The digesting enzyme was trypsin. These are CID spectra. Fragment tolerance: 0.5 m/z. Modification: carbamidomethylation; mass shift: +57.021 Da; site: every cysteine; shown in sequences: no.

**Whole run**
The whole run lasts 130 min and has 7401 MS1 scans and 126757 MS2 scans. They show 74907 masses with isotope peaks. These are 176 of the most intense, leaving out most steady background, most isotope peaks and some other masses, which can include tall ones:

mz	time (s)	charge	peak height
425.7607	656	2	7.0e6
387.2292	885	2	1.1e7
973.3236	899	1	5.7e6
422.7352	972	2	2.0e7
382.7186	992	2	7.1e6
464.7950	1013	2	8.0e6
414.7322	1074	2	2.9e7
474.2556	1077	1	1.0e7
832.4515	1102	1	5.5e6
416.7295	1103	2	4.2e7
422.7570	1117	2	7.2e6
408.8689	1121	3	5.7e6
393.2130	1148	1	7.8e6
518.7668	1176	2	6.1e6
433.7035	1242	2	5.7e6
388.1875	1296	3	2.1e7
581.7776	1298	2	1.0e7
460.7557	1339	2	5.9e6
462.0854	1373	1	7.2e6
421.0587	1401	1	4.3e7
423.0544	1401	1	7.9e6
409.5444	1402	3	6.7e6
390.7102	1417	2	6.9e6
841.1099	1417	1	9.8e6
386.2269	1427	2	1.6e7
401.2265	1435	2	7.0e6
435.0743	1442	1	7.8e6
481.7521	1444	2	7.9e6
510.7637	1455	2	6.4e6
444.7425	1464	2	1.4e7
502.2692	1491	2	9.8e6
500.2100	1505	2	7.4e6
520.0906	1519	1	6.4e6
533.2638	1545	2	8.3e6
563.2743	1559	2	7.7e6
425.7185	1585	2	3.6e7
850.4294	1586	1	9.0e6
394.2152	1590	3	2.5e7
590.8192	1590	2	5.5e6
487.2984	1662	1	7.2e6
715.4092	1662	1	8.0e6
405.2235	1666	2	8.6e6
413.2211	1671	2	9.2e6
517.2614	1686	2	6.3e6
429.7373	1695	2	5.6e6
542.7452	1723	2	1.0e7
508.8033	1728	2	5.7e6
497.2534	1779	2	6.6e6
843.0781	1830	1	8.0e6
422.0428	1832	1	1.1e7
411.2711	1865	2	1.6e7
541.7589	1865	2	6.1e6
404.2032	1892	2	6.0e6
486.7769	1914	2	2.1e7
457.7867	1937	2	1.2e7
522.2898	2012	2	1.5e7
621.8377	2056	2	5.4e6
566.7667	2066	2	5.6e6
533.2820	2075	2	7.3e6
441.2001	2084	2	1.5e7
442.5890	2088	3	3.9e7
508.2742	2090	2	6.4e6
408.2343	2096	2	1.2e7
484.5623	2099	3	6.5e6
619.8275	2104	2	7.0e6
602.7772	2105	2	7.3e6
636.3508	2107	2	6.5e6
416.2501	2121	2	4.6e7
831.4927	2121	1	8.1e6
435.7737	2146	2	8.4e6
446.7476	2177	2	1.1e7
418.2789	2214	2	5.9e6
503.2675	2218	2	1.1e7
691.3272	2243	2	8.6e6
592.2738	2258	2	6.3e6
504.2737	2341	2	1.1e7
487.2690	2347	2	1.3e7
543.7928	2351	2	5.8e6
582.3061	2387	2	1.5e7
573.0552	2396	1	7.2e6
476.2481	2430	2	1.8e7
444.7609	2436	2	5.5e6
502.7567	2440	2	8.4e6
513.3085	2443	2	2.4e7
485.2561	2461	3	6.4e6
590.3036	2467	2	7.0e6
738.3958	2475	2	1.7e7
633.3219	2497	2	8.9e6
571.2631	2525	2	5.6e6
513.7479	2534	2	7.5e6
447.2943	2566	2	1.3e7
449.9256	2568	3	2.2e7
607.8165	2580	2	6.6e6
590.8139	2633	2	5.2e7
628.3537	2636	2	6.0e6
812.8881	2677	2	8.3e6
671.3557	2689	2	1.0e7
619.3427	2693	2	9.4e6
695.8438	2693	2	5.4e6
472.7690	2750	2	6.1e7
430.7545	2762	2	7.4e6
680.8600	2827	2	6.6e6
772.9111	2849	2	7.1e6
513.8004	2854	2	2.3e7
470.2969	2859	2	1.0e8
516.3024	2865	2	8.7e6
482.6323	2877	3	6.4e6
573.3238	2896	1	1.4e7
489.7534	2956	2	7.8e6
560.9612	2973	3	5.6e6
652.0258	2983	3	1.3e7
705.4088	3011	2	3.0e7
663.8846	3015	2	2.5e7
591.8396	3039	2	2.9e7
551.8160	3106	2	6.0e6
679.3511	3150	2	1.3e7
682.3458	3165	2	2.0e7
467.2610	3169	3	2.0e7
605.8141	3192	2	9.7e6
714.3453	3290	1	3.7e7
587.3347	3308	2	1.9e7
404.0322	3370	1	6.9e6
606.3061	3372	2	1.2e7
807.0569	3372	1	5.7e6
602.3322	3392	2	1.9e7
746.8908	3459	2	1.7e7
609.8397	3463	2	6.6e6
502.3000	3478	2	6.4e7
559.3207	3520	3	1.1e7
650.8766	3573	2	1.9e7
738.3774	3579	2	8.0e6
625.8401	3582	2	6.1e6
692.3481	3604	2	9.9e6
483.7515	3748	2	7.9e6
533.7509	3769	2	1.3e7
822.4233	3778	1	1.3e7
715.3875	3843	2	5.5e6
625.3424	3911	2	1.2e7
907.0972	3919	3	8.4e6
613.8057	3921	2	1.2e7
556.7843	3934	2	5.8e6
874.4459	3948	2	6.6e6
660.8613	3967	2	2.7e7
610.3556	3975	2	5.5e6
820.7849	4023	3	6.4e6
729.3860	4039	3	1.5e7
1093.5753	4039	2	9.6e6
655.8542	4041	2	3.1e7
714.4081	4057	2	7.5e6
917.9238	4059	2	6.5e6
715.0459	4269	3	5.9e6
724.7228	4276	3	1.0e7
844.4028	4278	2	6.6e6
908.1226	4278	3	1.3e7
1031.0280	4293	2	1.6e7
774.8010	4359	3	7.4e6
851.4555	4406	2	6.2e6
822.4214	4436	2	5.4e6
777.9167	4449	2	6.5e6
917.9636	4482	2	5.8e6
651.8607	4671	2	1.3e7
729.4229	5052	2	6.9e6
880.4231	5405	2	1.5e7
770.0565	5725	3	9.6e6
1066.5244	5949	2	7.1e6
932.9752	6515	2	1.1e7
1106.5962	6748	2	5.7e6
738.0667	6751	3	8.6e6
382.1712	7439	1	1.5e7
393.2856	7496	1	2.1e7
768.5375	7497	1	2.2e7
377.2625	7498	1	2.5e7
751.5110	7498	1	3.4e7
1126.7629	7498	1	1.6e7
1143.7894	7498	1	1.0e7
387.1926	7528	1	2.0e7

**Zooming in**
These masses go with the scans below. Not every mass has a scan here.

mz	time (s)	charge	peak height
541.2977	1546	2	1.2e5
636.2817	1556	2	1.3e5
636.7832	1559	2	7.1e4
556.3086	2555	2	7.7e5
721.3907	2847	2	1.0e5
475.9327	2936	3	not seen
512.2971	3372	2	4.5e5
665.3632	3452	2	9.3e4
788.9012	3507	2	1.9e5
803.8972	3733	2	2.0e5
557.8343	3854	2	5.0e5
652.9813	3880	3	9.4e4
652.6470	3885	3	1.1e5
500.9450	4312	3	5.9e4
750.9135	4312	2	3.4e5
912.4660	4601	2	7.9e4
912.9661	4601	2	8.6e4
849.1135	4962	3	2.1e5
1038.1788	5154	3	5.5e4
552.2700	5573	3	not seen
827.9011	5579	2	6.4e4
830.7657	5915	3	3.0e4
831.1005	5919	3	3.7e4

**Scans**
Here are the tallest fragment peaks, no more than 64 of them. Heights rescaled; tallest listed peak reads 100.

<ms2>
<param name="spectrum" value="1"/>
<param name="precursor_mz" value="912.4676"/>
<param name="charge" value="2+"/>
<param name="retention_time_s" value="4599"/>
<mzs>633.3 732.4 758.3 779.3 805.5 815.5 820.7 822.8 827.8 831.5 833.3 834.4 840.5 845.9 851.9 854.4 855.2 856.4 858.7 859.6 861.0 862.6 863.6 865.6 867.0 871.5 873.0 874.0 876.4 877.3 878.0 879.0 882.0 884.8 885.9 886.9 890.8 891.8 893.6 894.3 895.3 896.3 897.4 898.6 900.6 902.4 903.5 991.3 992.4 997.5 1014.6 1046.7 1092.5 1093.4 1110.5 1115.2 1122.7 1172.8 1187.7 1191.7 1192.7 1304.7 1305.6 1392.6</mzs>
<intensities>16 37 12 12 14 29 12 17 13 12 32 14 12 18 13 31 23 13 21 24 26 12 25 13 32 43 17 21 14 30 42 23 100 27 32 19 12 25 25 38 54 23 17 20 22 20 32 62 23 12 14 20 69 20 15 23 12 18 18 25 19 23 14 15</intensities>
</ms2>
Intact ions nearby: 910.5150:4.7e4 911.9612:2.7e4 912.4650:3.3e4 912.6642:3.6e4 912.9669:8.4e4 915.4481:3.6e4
Best match: LCFVLVTPDFEAPTSK
Estimated probability: 0.99
Annotated peaks:
y10	1092.5
y9	991.3
y8	894.3
b6	732.4
b7	833.3
parent-H2O++	903.5
y9 isotope	992.4
y12	1304.7
y10 isotope	1093.4
b5	633.3
b12	1392.6
y8-H2O	876.4
b7 isotope	834.4
a7	805.5
y12 isotope	1305.6
y7	779.3

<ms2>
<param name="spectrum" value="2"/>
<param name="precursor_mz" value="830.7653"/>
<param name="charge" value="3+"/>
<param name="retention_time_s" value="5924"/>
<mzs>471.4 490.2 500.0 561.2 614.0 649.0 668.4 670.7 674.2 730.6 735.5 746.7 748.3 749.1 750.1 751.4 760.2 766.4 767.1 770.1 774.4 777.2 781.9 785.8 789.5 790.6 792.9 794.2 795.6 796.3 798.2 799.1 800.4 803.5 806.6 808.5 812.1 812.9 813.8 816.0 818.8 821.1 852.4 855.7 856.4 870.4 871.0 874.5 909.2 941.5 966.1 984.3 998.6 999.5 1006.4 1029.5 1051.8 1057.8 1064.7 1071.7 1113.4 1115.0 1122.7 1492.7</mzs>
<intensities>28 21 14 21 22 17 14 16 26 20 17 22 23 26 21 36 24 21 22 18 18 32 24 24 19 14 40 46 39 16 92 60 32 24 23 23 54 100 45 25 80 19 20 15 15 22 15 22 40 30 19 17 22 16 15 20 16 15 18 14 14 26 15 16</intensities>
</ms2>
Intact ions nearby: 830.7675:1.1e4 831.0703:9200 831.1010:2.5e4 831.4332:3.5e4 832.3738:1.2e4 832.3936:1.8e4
Best match: DFFLDLQNGTLDLGPGIIASAANK
Estimated probability: 0.99
Annotated peaks:
b17++	909.2
b6	751.4
y10	941.5
y10++	471.4
y7	674.2
y17++	806.6
y11	998.6
y13++	614.0
y18++	870.4
b13++	746.7
y6	561.2
y5	490.2
b14-H2O++	766.4
b16++	852.4
y14++	670.7
y11 isotope	999.5
b13	1492.7
y11++	500.0

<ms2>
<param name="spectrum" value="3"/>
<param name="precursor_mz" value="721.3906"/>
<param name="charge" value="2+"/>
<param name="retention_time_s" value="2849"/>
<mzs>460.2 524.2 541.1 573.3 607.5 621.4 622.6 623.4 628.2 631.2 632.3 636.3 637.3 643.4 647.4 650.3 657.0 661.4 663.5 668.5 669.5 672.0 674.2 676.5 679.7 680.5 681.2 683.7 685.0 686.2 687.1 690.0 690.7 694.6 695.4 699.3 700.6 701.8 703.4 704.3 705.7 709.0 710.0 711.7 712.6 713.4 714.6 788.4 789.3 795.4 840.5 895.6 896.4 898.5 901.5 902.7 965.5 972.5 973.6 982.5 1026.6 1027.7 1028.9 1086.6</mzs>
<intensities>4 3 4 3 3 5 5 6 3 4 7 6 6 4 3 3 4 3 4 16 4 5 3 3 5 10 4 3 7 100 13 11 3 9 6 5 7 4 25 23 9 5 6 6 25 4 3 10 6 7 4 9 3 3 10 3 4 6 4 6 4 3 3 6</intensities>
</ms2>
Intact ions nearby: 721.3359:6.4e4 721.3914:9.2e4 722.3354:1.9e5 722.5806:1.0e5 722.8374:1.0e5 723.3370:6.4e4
Best match: GNIANAINTIQANK
Estimated probability: 0.99
Annotated peaks:
parent-H2O++	712.6
y8	901.5
y7	788.4
b10	982.5
y7 isotope	789.3
y9	972.5
y10	1086.6
y4	460.2
b10-NH3	965.5
y9 isotope	973.6
b6-NH3	524.2
y8 isotope	902.7
y5	573.3

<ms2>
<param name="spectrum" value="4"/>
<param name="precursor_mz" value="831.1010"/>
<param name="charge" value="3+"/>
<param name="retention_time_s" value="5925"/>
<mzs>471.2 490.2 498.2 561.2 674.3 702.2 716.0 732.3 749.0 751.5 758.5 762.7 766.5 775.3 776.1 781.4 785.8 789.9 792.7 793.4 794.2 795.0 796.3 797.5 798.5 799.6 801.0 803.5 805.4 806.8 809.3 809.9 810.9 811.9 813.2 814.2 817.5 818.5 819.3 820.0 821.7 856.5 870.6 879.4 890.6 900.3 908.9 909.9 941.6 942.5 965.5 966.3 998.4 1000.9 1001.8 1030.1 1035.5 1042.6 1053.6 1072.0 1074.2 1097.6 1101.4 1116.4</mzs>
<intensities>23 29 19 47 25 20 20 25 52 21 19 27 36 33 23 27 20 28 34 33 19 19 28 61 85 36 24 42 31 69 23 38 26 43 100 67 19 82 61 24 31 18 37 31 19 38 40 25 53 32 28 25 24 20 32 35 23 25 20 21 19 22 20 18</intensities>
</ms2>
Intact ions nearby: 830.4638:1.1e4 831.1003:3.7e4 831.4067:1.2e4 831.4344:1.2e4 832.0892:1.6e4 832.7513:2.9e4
Best match: DFFLDLQNGTLDLGPGIIASAANK with an M+1 precursor
Estimated probability: 0.90
Annotated peaks:
y17++	806.8
y10	941.6
y6	561.2
b17++	908.9
y18++	870.6
b14++	775.3
y10 isotope	942.5
b7	879.4
y5	490.2
b18++ or a8	965.5
y7	674.3
b6	751.5
b19++	1000.9

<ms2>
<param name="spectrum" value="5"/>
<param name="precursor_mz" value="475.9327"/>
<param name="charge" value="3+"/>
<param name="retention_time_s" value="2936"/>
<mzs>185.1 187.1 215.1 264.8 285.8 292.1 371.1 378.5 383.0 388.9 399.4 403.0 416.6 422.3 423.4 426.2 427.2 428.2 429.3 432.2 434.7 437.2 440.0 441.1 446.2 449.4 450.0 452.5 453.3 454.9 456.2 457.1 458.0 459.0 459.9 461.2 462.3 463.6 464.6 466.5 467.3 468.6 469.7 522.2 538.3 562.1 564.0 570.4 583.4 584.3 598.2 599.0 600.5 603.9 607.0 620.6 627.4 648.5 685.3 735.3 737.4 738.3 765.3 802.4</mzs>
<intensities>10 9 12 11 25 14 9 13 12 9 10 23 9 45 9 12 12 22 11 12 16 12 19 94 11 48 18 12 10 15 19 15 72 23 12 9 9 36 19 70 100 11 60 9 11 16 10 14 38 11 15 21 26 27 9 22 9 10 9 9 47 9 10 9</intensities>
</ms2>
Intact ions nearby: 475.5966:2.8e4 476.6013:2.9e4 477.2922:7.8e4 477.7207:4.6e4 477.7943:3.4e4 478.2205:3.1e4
Best match: LVETIEASPPEIK
Estimated probability: 0.85
Also possible: something else [0.15]
Annotated peaks:
b8++	422.3
y5	583.4
y5 isotope	584.3
b5-H2O	538.3
a2	185.1
b6	685.3

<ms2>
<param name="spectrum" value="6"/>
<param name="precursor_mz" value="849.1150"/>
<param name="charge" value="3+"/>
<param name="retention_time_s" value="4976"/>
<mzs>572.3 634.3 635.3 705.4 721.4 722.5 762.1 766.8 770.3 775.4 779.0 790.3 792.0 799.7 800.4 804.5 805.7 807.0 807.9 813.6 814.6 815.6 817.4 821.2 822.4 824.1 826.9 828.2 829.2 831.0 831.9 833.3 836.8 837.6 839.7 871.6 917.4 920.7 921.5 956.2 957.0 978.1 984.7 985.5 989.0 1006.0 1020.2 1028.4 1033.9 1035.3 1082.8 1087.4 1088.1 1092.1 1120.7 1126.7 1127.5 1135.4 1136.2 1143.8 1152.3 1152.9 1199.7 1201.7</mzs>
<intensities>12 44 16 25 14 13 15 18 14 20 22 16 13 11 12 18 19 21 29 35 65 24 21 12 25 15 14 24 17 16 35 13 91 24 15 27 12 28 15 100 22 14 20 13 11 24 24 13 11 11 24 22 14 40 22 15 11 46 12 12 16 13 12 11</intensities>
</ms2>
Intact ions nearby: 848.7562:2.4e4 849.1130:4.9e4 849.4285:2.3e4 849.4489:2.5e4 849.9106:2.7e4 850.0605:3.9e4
Best match: LAEPGLHFFNPFAGELVAGTLSTR with an M+1 precursor
Estimated probability: 0.90
Annotated peaks:
b18++	956.2
b15++	814.6
b22++	1135.4
y6	634.3
b21++	1092.1
b17++	920.7
y7	705.4
b19++	984.7
y8	804.5
y6 isotope	635.3
b13++	721.4
y9	917.4
b20++	1035.3

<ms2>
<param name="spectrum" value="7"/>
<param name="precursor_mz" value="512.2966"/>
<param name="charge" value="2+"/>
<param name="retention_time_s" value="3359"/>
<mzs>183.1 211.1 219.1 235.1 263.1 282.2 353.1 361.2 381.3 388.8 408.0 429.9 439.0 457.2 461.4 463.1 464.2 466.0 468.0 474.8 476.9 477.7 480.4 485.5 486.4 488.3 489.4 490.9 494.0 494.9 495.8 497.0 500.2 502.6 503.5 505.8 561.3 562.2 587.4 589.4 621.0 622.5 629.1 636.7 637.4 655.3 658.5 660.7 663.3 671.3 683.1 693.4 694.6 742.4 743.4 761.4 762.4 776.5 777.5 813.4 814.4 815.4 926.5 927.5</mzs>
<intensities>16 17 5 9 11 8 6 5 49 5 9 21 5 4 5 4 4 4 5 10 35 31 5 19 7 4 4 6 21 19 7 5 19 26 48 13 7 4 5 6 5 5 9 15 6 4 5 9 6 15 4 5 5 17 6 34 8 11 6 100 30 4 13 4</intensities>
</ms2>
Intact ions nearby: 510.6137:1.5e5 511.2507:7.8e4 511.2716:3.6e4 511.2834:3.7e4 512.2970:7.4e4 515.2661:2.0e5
Best match: PIAAFTIYK
Estimated probability: 0.45
Also possible: PLAAYLFTK [0.30]; something else [0.25]
Another sequence also explains some of the peaks.
Annotated peaks, assuming the first:
y7	813.4
parent-H2O++	503.5
y7 isotope	814.4
b5	500.2
y6	742.4
b2	211.1
a2	183.1
y5	671.3
y8	926.5
y4++	263.1
b3	282.2
y6 isotope	743.4
y8 isotope	927.5

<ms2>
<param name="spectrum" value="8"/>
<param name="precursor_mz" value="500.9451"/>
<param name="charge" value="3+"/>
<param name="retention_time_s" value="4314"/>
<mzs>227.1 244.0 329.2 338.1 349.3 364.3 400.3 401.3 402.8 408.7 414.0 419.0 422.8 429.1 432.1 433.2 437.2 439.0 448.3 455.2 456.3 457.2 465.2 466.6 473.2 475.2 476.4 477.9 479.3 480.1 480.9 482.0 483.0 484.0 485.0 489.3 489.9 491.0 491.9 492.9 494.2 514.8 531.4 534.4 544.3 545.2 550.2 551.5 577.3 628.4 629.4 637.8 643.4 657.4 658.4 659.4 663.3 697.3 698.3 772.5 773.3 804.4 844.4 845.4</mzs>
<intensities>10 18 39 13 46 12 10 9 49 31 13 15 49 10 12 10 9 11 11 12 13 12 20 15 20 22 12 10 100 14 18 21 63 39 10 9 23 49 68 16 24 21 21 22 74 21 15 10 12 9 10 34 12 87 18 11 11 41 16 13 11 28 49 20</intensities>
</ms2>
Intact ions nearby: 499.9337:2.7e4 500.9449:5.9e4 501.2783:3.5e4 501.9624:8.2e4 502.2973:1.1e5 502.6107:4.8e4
Best match: ILVNAWFLANDPK
Estimated probability: 0.99
Annotated peaks:
b8++	479.3
y6	657.4
y5	544.3
b7++	422.8
b7	844.4
y7++	402.8
b6++	349.3
b6	697.3
y6++	329.2
y11++	637.8
y7	804.4
b5-NH3	494.2
y5 isotope	545.2
y9++	531.4
b9++	514.8
b7 isotope	845.4
y4	473.2
y2	244.0
y6 isotope	658.4
b6 isotope	698.3
b2	227.1

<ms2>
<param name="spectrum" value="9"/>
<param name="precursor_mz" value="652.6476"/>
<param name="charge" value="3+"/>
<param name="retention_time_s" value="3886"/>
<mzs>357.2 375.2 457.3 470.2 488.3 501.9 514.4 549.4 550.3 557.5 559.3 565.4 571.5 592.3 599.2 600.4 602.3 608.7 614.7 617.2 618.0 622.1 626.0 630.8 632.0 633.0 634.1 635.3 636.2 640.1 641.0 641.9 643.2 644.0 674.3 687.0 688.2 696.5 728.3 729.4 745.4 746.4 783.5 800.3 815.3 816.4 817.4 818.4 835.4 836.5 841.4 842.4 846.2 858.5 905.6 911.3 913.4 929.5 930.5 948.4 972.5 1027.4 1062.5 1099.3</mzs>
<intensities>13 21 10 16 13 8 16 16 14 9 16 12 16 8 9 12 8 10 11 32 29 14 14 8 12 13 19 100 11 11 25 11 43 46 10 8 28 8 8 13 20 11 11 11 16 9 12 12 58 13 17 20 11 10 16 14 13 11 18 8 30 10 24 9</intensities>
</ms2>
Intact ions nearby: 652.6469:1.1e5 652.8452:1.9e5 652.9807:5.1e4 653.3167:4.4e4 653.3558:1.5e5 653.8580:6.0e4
Best match: LHLGEYQWNSYAEAFK
Estimated probability: 0.99
Annotated peaks:
b7	841.4
b8++	514.4
b15++	905.6
y7	815.3
b9++	571.5
b6++	357.2
y5	565.4
y8	929.5
b10++	614.7
b8	1027.4
y7 isotope	816.4
y6	728.3
b11++	696.5

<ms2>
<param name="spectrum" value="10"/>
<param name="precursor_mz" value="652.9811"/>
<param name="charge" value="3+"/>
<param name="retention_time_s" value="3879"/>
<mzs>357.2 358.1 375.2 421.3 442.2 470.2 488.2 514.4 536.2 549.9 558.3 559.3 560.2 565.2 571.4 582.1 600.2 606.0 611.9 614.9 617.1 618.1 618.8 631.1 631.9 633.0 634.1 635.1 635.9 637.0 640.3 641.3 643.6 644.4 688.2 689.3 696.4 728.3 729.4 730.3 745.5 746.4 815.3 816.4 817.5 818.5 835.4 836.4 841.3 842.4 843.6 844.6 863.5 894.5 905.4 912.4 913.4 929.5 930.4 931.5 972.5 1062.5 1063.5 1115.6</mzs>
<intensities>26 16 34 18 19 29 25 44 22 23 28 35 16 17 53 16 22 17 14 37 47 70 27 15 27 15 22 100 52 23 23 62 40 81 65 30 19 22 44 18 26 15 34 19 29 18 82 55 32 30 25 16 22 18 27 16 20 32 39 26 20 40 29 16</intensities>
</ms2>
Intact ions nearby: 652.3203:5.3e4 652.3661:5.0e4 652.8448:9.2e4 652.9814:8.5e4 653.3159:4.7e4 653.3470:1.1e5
Best match: LHLGEYQWNSYAEAFK with an M+1 precursor
Estimated probability: 0.99
Annotated peaks:
b9++	571.4
b8++	514.4
b10++	614.9
y7	815.3
y8	929.5
b7	841.3
y9++	558.3
b15++	905.4
b6++	357.2
y6	728.3
y7 isotope	816.4
b11++	696.4
b4 or b7++	421.3
y5	565.2
b10-H2O++	606.0
y9	1115.6

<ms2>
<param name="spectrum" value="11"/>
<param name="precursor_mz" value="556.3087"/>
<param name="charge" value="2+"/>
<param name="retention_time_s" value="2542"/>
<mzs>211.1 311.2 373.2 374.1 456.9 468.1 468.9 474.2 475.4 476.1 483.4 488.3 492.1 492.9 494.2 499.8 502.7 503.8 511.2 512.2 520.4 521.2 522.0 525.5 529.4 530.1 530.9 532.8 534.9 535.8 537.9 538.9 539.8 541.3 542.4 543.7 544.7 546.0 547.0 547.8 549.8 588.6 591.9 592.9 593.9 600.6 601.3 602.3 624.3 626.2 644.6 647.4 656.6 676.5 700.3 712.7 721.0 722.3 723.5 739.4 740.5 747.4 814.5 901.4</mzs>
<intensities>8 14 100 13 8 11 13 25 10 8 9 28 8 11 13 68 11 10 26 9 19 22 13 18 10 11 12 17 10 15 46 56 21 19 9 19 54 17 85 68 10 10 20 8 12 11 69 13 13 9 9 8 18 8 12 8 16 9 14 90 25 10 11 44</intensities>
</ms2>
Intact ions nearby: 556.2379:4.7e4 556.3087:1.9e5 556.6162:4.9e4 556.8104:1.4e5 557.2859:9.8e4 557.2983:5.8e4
Best match: LPSNVLDPTR
Estimated probability: 0.99
Annotated peaks:
y3	373.2
b7	739.4
parent-H2O++	547.0
y5	601.3
y9++	499.8
y8	901.4
y4	488.3
b5	511.2
b7 isotope	740.5
b5-NH3	494.2
b6	624.3
y3 isotope	374.1
y5 isotope	602.3
y6	700.3
y7	814.5
b5 isotope	512.2
b7-NH3	722.3
b2	211.1

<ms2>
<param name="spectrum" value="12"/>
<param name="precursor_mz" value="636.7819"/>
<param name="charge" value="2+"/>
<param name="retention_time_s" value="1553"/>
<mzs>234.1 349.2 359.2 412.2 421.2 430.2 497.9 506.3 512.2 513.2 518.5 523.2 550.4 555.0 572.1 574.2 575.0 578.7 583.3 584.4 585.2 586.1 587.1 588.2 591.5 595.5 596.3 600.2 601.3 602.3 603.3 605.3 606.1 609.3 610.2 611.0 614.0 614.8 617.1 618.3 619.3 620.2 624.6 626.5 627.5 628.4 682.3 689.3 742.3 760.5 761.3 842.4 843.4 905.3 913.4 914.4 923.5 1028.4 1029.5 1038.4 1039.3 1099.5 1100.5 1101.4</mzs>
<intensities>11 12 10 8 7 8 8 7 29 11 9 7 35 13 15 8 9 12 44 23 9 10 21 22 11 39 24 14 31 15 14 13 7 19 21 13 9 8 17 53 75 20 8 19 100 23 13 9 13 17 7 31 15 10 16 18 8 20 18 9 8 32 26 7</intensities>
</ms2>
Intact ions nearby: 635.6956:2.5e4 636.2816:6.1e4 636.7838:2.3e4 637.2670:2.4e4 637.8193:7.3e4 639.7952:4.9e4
Best match: TAADACVAYDSK with an M+1 precursor
Estimated probability: 0.99
Annotated peaks:
parent-H2O++	627.5
y5	583.3
y10++	550.4
y10	1099.5
y7	842.4
y4	512.2
y10 isotope	1100.5
y9	1028.4
b8	760.5
y8	913.4
y7 isotope	843.4
b8-H2O	742.3
y6	682.3
y3	349.2
y2	234.1
y4 isotope	513.2
b9-H2O	905.3
b4	359.2
b7	689.3
b10	1038.4
b9	923.5
b5-H2O	412.2
b5	430.2
b8 isotope	761.3

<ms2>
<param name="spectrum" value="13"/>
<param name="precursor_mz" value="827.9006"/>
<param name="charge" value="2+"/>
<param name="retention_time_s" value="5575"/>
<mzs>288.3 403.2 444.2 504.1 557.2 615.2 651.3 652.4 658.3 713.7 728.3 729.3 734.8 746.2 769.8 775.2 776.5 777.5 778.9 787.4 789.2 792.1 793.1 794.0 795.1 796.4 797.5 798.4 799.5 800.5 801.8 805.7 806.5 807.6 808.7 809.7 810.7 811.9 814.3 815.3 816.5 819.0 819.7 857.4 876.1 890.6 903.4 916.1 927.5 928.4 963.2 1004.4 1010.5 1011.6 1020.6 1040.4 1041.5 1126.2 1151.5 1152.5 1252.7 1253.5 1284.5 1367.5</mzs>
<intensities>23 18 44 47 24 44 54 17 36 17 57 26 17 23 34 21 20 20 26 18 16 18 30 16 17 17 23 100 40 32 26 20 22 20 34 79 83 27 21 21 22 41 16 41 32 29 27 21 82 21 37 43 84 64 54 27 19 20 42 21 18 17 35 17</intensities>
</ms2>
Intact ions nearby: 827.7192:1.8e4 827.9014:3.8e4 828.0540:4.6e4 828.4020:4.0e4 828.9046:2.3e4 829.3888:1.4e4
Best match: ADLADELEFFTDLR
Estimated probability: 0.99
Annotated peaks:
y6	798.4
y7	927.5
b7	728.3
y5	651.3
y4	504.1
b6	615.2
b9	1004.4
b10	1151.5
b8	857.4
parent-H2O++	819.0
y6 isotope	799.5
y10	1284.5
y8	1040.4
b7 isotope	729.3
y2	288.3
y7 isotope	928.4
y8 isotope	1041.5
b11	1252.7
y3	403.2
b12	1367.5
y5 isotope	652.4
b11 isotope	1253.5
y12++	734.8

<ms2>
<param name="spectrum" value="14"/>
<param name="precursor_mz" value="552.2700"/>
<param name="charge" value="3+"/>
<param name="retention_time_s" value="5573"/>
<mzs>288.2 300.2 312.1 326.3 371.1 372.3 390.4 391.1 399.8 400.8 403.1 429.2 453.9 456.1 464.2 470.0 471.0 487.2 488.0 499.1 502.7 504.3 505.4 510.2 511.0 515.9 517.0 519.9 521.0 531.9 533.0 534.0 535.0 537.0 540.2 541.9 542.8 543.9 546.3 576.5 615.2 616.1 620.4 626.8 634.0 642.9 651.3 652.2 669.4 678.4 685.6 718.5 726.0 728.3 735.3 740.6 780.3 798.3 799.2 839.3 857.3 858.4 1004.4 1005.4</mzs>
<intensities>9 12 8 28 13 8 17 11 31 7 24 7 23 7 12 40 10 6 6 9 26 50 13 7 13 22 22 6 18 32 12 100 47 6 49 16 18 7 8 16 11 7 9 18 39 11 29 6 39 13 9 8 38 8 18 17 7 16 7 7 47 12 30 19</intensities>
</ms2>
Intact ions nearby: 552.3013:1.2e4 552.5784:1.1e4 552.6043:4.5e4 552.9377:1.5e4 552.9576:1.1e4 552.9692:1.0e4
The same neutral mass as scan 13, in a different charge state and at about the same time. The peaks in common include scan 13's b8, b9, y2, y3, y4, y5, y6 and y12++.
Best match: ADLADELEFFTDLR
Estimated probability: 0.99
Annotated peaks:
y4	504.3
b8	857.3
y11-H2O++	669.4
y6++	399.8
b9	1004.4
y5	651.3
y5++	326.3
b9++	502.7
y3	403.1
b9 isotope	1005.4
y12++	735.3
y8++	521.0
b11++	626.8
b10++ or y9-H2O++	576.5
y6	798.3
b4	371.1
y4 isotope	505.4
y11++	678.4
b8 isotope	858.4
b3	300.2
y7++	464.2
b6	615.2
y10++	642.9
y2	288.2
parent-H2O+++	546.3
b7	728.3
y6-H2O	780.3
b8++	429.2
b8-H2O	839.3
y6 isotope	799.2
y4-NH3	487.2
y5 isotope	652.2

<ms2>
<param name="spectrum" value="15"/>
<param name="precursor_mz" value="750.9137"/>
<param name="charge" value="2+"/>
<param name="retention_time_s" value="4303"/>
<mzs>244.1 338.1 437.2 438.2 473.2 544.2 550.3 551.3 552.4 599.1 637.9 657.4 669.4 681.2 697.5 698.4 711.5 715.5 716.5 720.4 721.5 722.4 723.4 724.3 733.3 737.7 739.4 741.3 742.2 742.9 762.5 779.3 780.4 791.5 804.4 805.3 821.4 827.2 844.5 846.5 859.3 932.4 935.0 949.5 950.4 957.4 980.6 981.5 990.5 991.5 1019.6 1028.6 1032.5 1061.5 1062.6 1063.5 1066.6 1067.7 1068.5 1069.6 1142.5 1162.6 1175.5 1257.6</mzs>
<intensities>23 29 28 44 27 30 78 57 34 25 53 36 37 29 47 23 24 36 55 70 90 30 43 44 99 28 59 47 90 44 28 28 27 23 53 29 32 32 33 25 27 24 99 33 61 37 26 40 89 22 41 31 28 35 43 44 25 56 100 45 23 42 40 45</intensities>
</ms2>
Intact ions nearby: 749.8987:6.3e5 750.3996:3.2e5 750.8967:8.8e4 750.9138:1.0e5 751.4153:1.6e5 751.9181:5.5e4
Same neutral mass as scan 8, in a different charge state and at about the same time. Shared peaks include that scan's b6, b7, y2, y4, y5, y6, y7 and y11++.
Best match: ILVNAWFLANDPK
Estimated probability: 0.99
Annotated peaks:
parent-H2O++	742.2
y8	990.5
y11++	637.9
y7	804.4
b6	697.5
b11	1257.6
y10	1175.5
b8	957.4
y6	657.4
y9	1061.5
b7	844.5
b9	1028.6
y5	544.2
y7 isotope	805.3
y4	473.2
b6 isotope	698.4
y2	244.1
b10	1142.5
y8 isotope	991.5

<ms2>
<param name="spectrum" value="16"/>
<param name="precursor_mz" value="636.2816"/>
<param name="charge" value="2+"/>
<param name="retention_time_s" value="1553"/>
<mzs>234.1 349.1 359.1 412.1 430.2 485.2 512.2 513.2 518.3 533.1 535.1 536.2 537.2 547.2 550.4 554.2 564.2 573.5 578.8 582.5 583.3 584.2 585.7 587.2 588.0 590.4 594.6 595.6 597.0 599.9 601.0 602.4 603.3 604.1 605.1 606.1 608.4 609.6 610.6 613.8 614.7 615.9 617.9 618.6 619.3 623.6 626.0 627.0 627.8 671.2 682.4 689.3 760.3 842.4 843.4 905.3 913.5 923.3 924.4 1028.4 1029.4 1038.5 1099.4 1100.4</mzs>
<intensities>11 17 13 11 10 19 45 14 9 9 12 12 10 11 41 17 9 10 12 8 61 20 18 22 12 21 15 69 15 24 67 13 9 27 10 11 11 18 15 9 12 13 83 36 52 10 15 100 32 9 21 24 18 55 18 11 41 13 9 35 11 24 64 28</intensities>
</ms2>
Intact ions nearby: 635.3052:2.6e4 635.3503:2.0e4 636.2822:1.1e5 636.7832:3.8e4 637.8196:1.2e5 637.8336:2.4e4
Best match: TAADACVAYDSK
Estimated probability: 0.99
Annotated peaks:
parent-H2O++	627.0
y10	1099.4
y5	583.3
y7	842.4
y4	512.2
y8	913.5
y10++	550.4
y9	1028.4
y10 isotope	1100.4
b7	689.3
b10	1038.5
b6	590.4
y6	682.4
y5 isotope	584.2
y11++	585.7
y7 isotope	843.4
b8	760.3
y3	349.1
y4 isotope	513.2
b9	923.3
b4	359.1
y9 isotope	1029.4
b9-H2O	905.3
b5-H2O	412.1
y2	234.1
b5	430.2
b9 isotope	924.4

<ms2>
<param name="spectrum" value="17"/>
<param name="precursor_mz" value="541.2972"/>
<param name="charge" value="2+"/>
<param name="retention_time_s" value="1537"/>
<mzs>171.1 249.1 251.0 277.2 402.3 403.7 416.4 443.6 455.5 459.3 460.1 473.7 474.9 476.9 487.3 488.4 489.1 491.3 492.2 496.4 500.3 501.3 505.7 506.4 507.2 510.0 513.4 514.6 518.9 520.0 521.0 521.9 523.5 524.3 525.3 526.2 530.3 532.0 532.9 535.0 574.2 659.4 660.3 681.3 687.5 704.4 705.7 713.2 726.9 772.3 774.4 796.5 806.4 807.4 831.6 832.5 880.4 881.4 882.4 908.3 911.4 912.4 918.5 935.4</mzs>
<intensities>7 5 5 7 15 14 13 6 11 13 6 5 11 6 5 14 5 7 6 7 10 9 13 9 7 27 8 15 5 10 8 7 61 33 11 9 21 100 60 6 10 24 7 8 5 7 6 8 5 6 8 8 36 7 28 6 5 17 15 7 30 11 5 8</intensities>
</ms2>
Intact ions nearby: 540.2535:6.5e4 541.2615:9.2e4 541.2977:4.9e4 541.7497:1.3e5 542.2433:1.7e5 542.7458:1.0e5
Best match: YSGSIDALKK
Estimated probability: 0.99
Annotated peaks:
parent-H2O++	532.0
y8	831.6
y4	459.3
y8++	416.4
y5	574.2
b9	935.4
y7	774.4
y8 isotope	832.5
y6	687.5
b2	251.0

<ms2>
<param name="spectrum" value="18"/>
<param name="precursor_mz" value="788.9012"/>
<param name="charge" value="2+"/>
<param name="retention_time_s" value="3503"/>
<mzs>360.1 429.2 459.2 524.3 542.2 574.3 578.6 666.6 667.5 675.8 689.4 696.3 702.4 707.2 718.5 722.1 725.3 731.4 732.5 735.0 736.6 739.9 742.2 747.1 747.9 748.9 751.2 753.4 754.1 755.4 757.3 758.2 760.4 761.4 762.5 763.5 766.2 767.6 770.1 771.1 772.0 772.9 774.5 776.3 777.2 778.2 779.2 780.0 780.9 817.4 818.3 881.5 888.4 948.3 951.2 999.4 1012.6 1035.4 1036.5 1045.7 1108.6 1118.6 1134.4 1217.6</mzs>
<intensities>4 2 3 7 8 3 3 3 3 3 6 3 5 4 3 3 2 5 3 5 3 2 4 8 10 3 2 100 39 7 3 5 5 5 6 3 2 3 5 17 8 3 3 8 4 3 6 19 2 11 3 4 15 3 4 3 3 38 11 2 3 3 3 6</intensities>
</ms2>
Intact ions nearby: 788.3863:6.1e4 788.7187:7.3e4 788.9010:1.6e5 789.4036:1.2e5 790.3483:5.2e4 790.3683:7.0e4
Best match: LLDTVFADQDVANR
Estimated probability: 0.99
Annotated peaks:
y9	1035.4
parent-H2O++	780.0
y8	888.4
y9 isotope	1036.5
y7	817.4
b5	542.2
b5-H2O	524.3
b6	689.4
b7	760.4
y6	702.4
y3	360.1
y12++	675.8
y5	574.3
y7 isotope	818.3
b10	1118.6
y4	459.2

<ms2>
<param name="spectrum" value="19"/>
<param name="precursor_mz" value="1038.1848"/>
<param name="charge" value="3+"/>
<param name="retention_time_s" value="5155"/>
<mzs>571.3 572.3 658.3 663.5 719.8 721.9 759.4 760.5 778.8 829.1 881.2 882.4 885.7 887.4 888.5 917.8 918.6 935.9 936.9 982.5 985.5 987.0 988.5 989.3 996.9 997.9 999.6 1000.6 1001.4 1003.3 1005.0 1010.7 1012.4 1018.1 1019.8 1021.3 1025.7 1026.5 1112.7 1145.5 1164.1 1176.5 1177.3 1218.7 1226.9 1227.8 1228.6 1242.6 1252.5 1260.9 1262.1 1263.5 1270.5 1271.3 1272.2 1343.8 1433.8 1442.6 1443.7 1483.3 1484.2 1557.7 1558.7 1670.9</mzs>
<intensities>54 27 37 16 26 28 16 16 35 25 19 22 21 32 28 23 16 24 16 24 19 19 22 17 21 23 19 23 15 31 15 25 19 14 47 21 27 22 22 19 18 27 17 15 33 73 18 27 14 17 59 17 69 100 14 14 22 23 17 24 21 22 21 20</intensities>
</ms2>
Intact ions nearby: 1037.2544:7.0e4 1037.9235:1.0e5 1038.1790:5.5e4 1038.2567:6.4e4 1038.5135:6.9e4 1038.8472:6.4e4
Best match: VFDIDPVTQQVTIVDPEAYTYDDEVIK
Estimated probability: 0.90
Annotated peaks:
y22++	1262.1
b14++	778.8
b8	887.4
y12++	721.9
b11	1242.6
b13-H2O++	719.8
y14++	829.1
y8	982.5
y16++	935.9
y12	1442.6
y25++	1433.8
y13	1557.7
y15++	885.7
y13 isotope	1558.7
b15	1670.9
y9	1145.5
y17++	985.5
y20++	1164.1
y12 isotope	1443.7
b12	1343.8

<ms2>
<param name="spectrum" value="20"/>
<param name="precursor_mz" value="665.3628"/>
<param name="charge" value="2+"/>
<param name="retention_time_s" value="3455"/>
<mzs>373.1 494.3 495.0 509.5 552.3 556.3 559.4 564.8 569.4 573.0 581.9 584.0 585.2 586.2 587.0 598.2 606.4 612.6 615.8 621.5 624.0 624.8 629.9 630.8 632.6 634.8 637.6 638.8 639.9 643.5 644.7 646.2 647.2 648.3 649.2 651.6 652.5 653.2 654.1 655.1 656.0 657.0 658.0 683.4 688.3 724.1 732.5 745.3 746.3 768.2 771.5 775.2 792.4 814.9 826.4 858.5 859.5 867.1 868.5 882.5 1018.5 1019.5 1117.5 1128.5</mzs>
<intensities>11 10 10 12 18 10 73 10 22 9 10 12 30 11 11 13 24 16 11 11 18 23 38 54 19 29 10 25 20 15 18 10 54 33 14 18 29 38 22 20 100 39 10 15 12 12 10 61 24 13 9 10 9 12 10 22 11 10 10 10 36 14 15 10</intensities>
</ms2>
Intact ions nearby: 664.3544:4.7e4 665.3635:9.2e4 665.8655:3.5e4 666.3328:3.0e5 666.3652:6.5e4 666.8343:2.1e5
Best match: VLVCIGEGDVLR
Estimated probability: 0.99
Annotated peaks:
parent-H2O++	656.0
y5	559.4
y7	745.3
y9	1018.5
b5	585.2
y7 isotope	746.3
y8	858.5
y10	1117.5
y9 isotope	1019.5
y6	688.3
y11++	615.8
b5 isotope	586.2
y8 isotope	859.5

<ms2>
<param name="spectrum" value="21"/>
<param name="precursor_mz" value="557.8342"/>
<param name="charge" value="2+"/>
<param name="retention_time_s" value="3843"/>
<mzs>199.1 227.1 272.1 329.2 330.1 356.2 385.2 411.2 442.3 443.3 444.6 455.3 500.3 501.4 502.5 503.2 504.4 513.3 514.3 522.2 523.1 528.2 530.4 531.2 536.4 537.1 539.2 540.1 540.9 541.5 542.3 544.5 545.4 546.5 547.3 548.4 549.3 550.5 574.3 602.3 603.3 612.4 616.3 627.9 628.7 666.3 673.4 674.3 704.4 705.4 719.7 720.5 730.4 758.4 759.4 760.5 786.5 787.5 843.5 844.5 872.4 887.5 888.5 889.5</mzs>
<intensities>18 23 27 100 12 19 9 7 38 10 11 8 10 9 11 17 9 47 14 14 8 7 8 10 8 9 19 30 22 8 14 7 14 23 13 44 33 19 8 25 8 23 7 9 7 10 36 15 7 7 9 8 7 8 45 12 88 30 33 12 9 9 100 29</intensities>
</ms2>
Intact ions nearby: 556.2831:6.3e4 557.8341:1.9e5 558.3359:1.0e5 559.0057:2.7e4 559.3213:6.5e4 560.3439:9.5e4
Best match: LLEFVAIGPR
Estimated probability: 0.99
Annotated peaks:
y3	329.2
y8	888.5
b7	786.5
y5	513.3
y7	759.4
parent-H2O++	548.4
y4	442.3
b6	673.4
b8	843.5
b7 isotope	787.5
y8 isotope	889.5
y2	272.1
b5	602.3
b2	227.1
y6	612.4
b3	356.2
a2	199.1
b4	503.2
b6 isotope	674.3
y5 isotope	514.3
y7 isotope	760.5
b8 isotope	844.5
y4 isotope	443.3
b5 isotope	603.3

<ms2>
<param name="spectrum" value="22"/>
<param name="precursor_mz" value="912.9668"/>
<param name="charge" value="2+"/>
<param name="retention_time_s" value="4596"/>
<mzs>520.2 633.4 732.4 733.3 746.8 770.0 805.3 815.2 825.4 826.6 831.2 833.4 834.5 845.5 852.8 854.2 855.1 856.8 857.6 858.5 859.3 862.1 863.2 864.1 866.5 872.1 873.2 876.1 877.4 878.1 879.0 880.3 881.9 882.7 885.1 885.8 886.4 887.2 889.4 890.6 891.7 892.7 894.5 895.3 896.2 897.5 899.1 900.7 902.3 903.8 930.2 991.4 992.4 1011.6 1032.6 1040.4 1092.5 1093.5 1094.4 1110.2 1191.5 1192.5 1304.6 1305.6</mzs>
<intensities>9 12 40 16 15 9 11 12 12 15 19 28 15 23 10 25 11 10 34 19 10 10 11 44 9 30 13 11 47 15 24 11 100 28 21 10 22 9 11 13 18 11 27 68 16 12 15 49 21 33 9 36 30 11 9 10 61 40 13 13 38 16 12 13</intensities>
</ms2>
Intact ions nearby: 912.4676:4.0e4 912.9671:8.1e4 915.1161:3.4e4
Best match: LCFVLVTPDFEAPTSK with an M+1 precursor
Estimated probability: 0.85
Also possible: something else [0.15]
Annotated peaks:
y10	1092.5
b6	732.4
y10 isotope	1093.5
y11	1191.5
y9	991.4
parent-H2O++	903.8
b7	833.4
y8	894.5
b6 isotope	733.3
b7 isotope	834.5
b5	633.4
y12	1304.6
b4	520.2

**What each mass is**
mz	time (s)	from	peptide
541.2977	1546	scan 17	YSGSIDALKK
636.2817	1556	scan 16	TAADACVAYDSK
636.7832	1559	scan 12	TAADACVAYDSK with an M+1 precursor
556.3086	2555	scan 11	LPSNVLDPTR
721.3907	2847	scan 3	GNIANAINTIQANK
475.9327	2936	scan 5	LVETIEASPPEIK
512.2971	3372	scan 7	PIAAFTIYK (only a guess)
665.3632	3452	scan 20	VLVCIGEGDVLR
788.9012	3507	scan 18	LLDTVFADQDVANR
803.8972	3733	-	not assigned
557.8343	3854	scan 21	LLEFVAIGPR
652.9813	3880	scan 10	LHLGEYQWNSYAEAFK with an M+1 precursor
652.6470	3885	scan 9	LHLGEYQWNSYAEAFK
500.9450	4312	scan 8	ILVNAWFLANDPK
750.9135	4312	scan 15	ILVNAWFLANDPK
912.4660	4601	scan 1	LCFVLVTPDFEAPTSK
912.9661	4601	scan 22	LCFVLVTPDFEAPTSK with an M+1 precursor
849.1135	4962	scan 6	LAEPGLHFFNPFAGELVAGTLSTR with an M+1 precursor
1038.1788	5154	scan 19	VFDIDPVTQQVTIVDPEAYTYDDEVIK
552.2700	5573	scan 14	ADLADELEFFTDLR
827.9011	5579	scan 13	ADLADELEFFTDLR
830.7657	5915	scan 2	DFFLDLQNGTLDLGPGIIASAANK
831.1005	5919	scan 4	DFFLDLQNGTLDLGPGIIASAANK with an M+1 precursor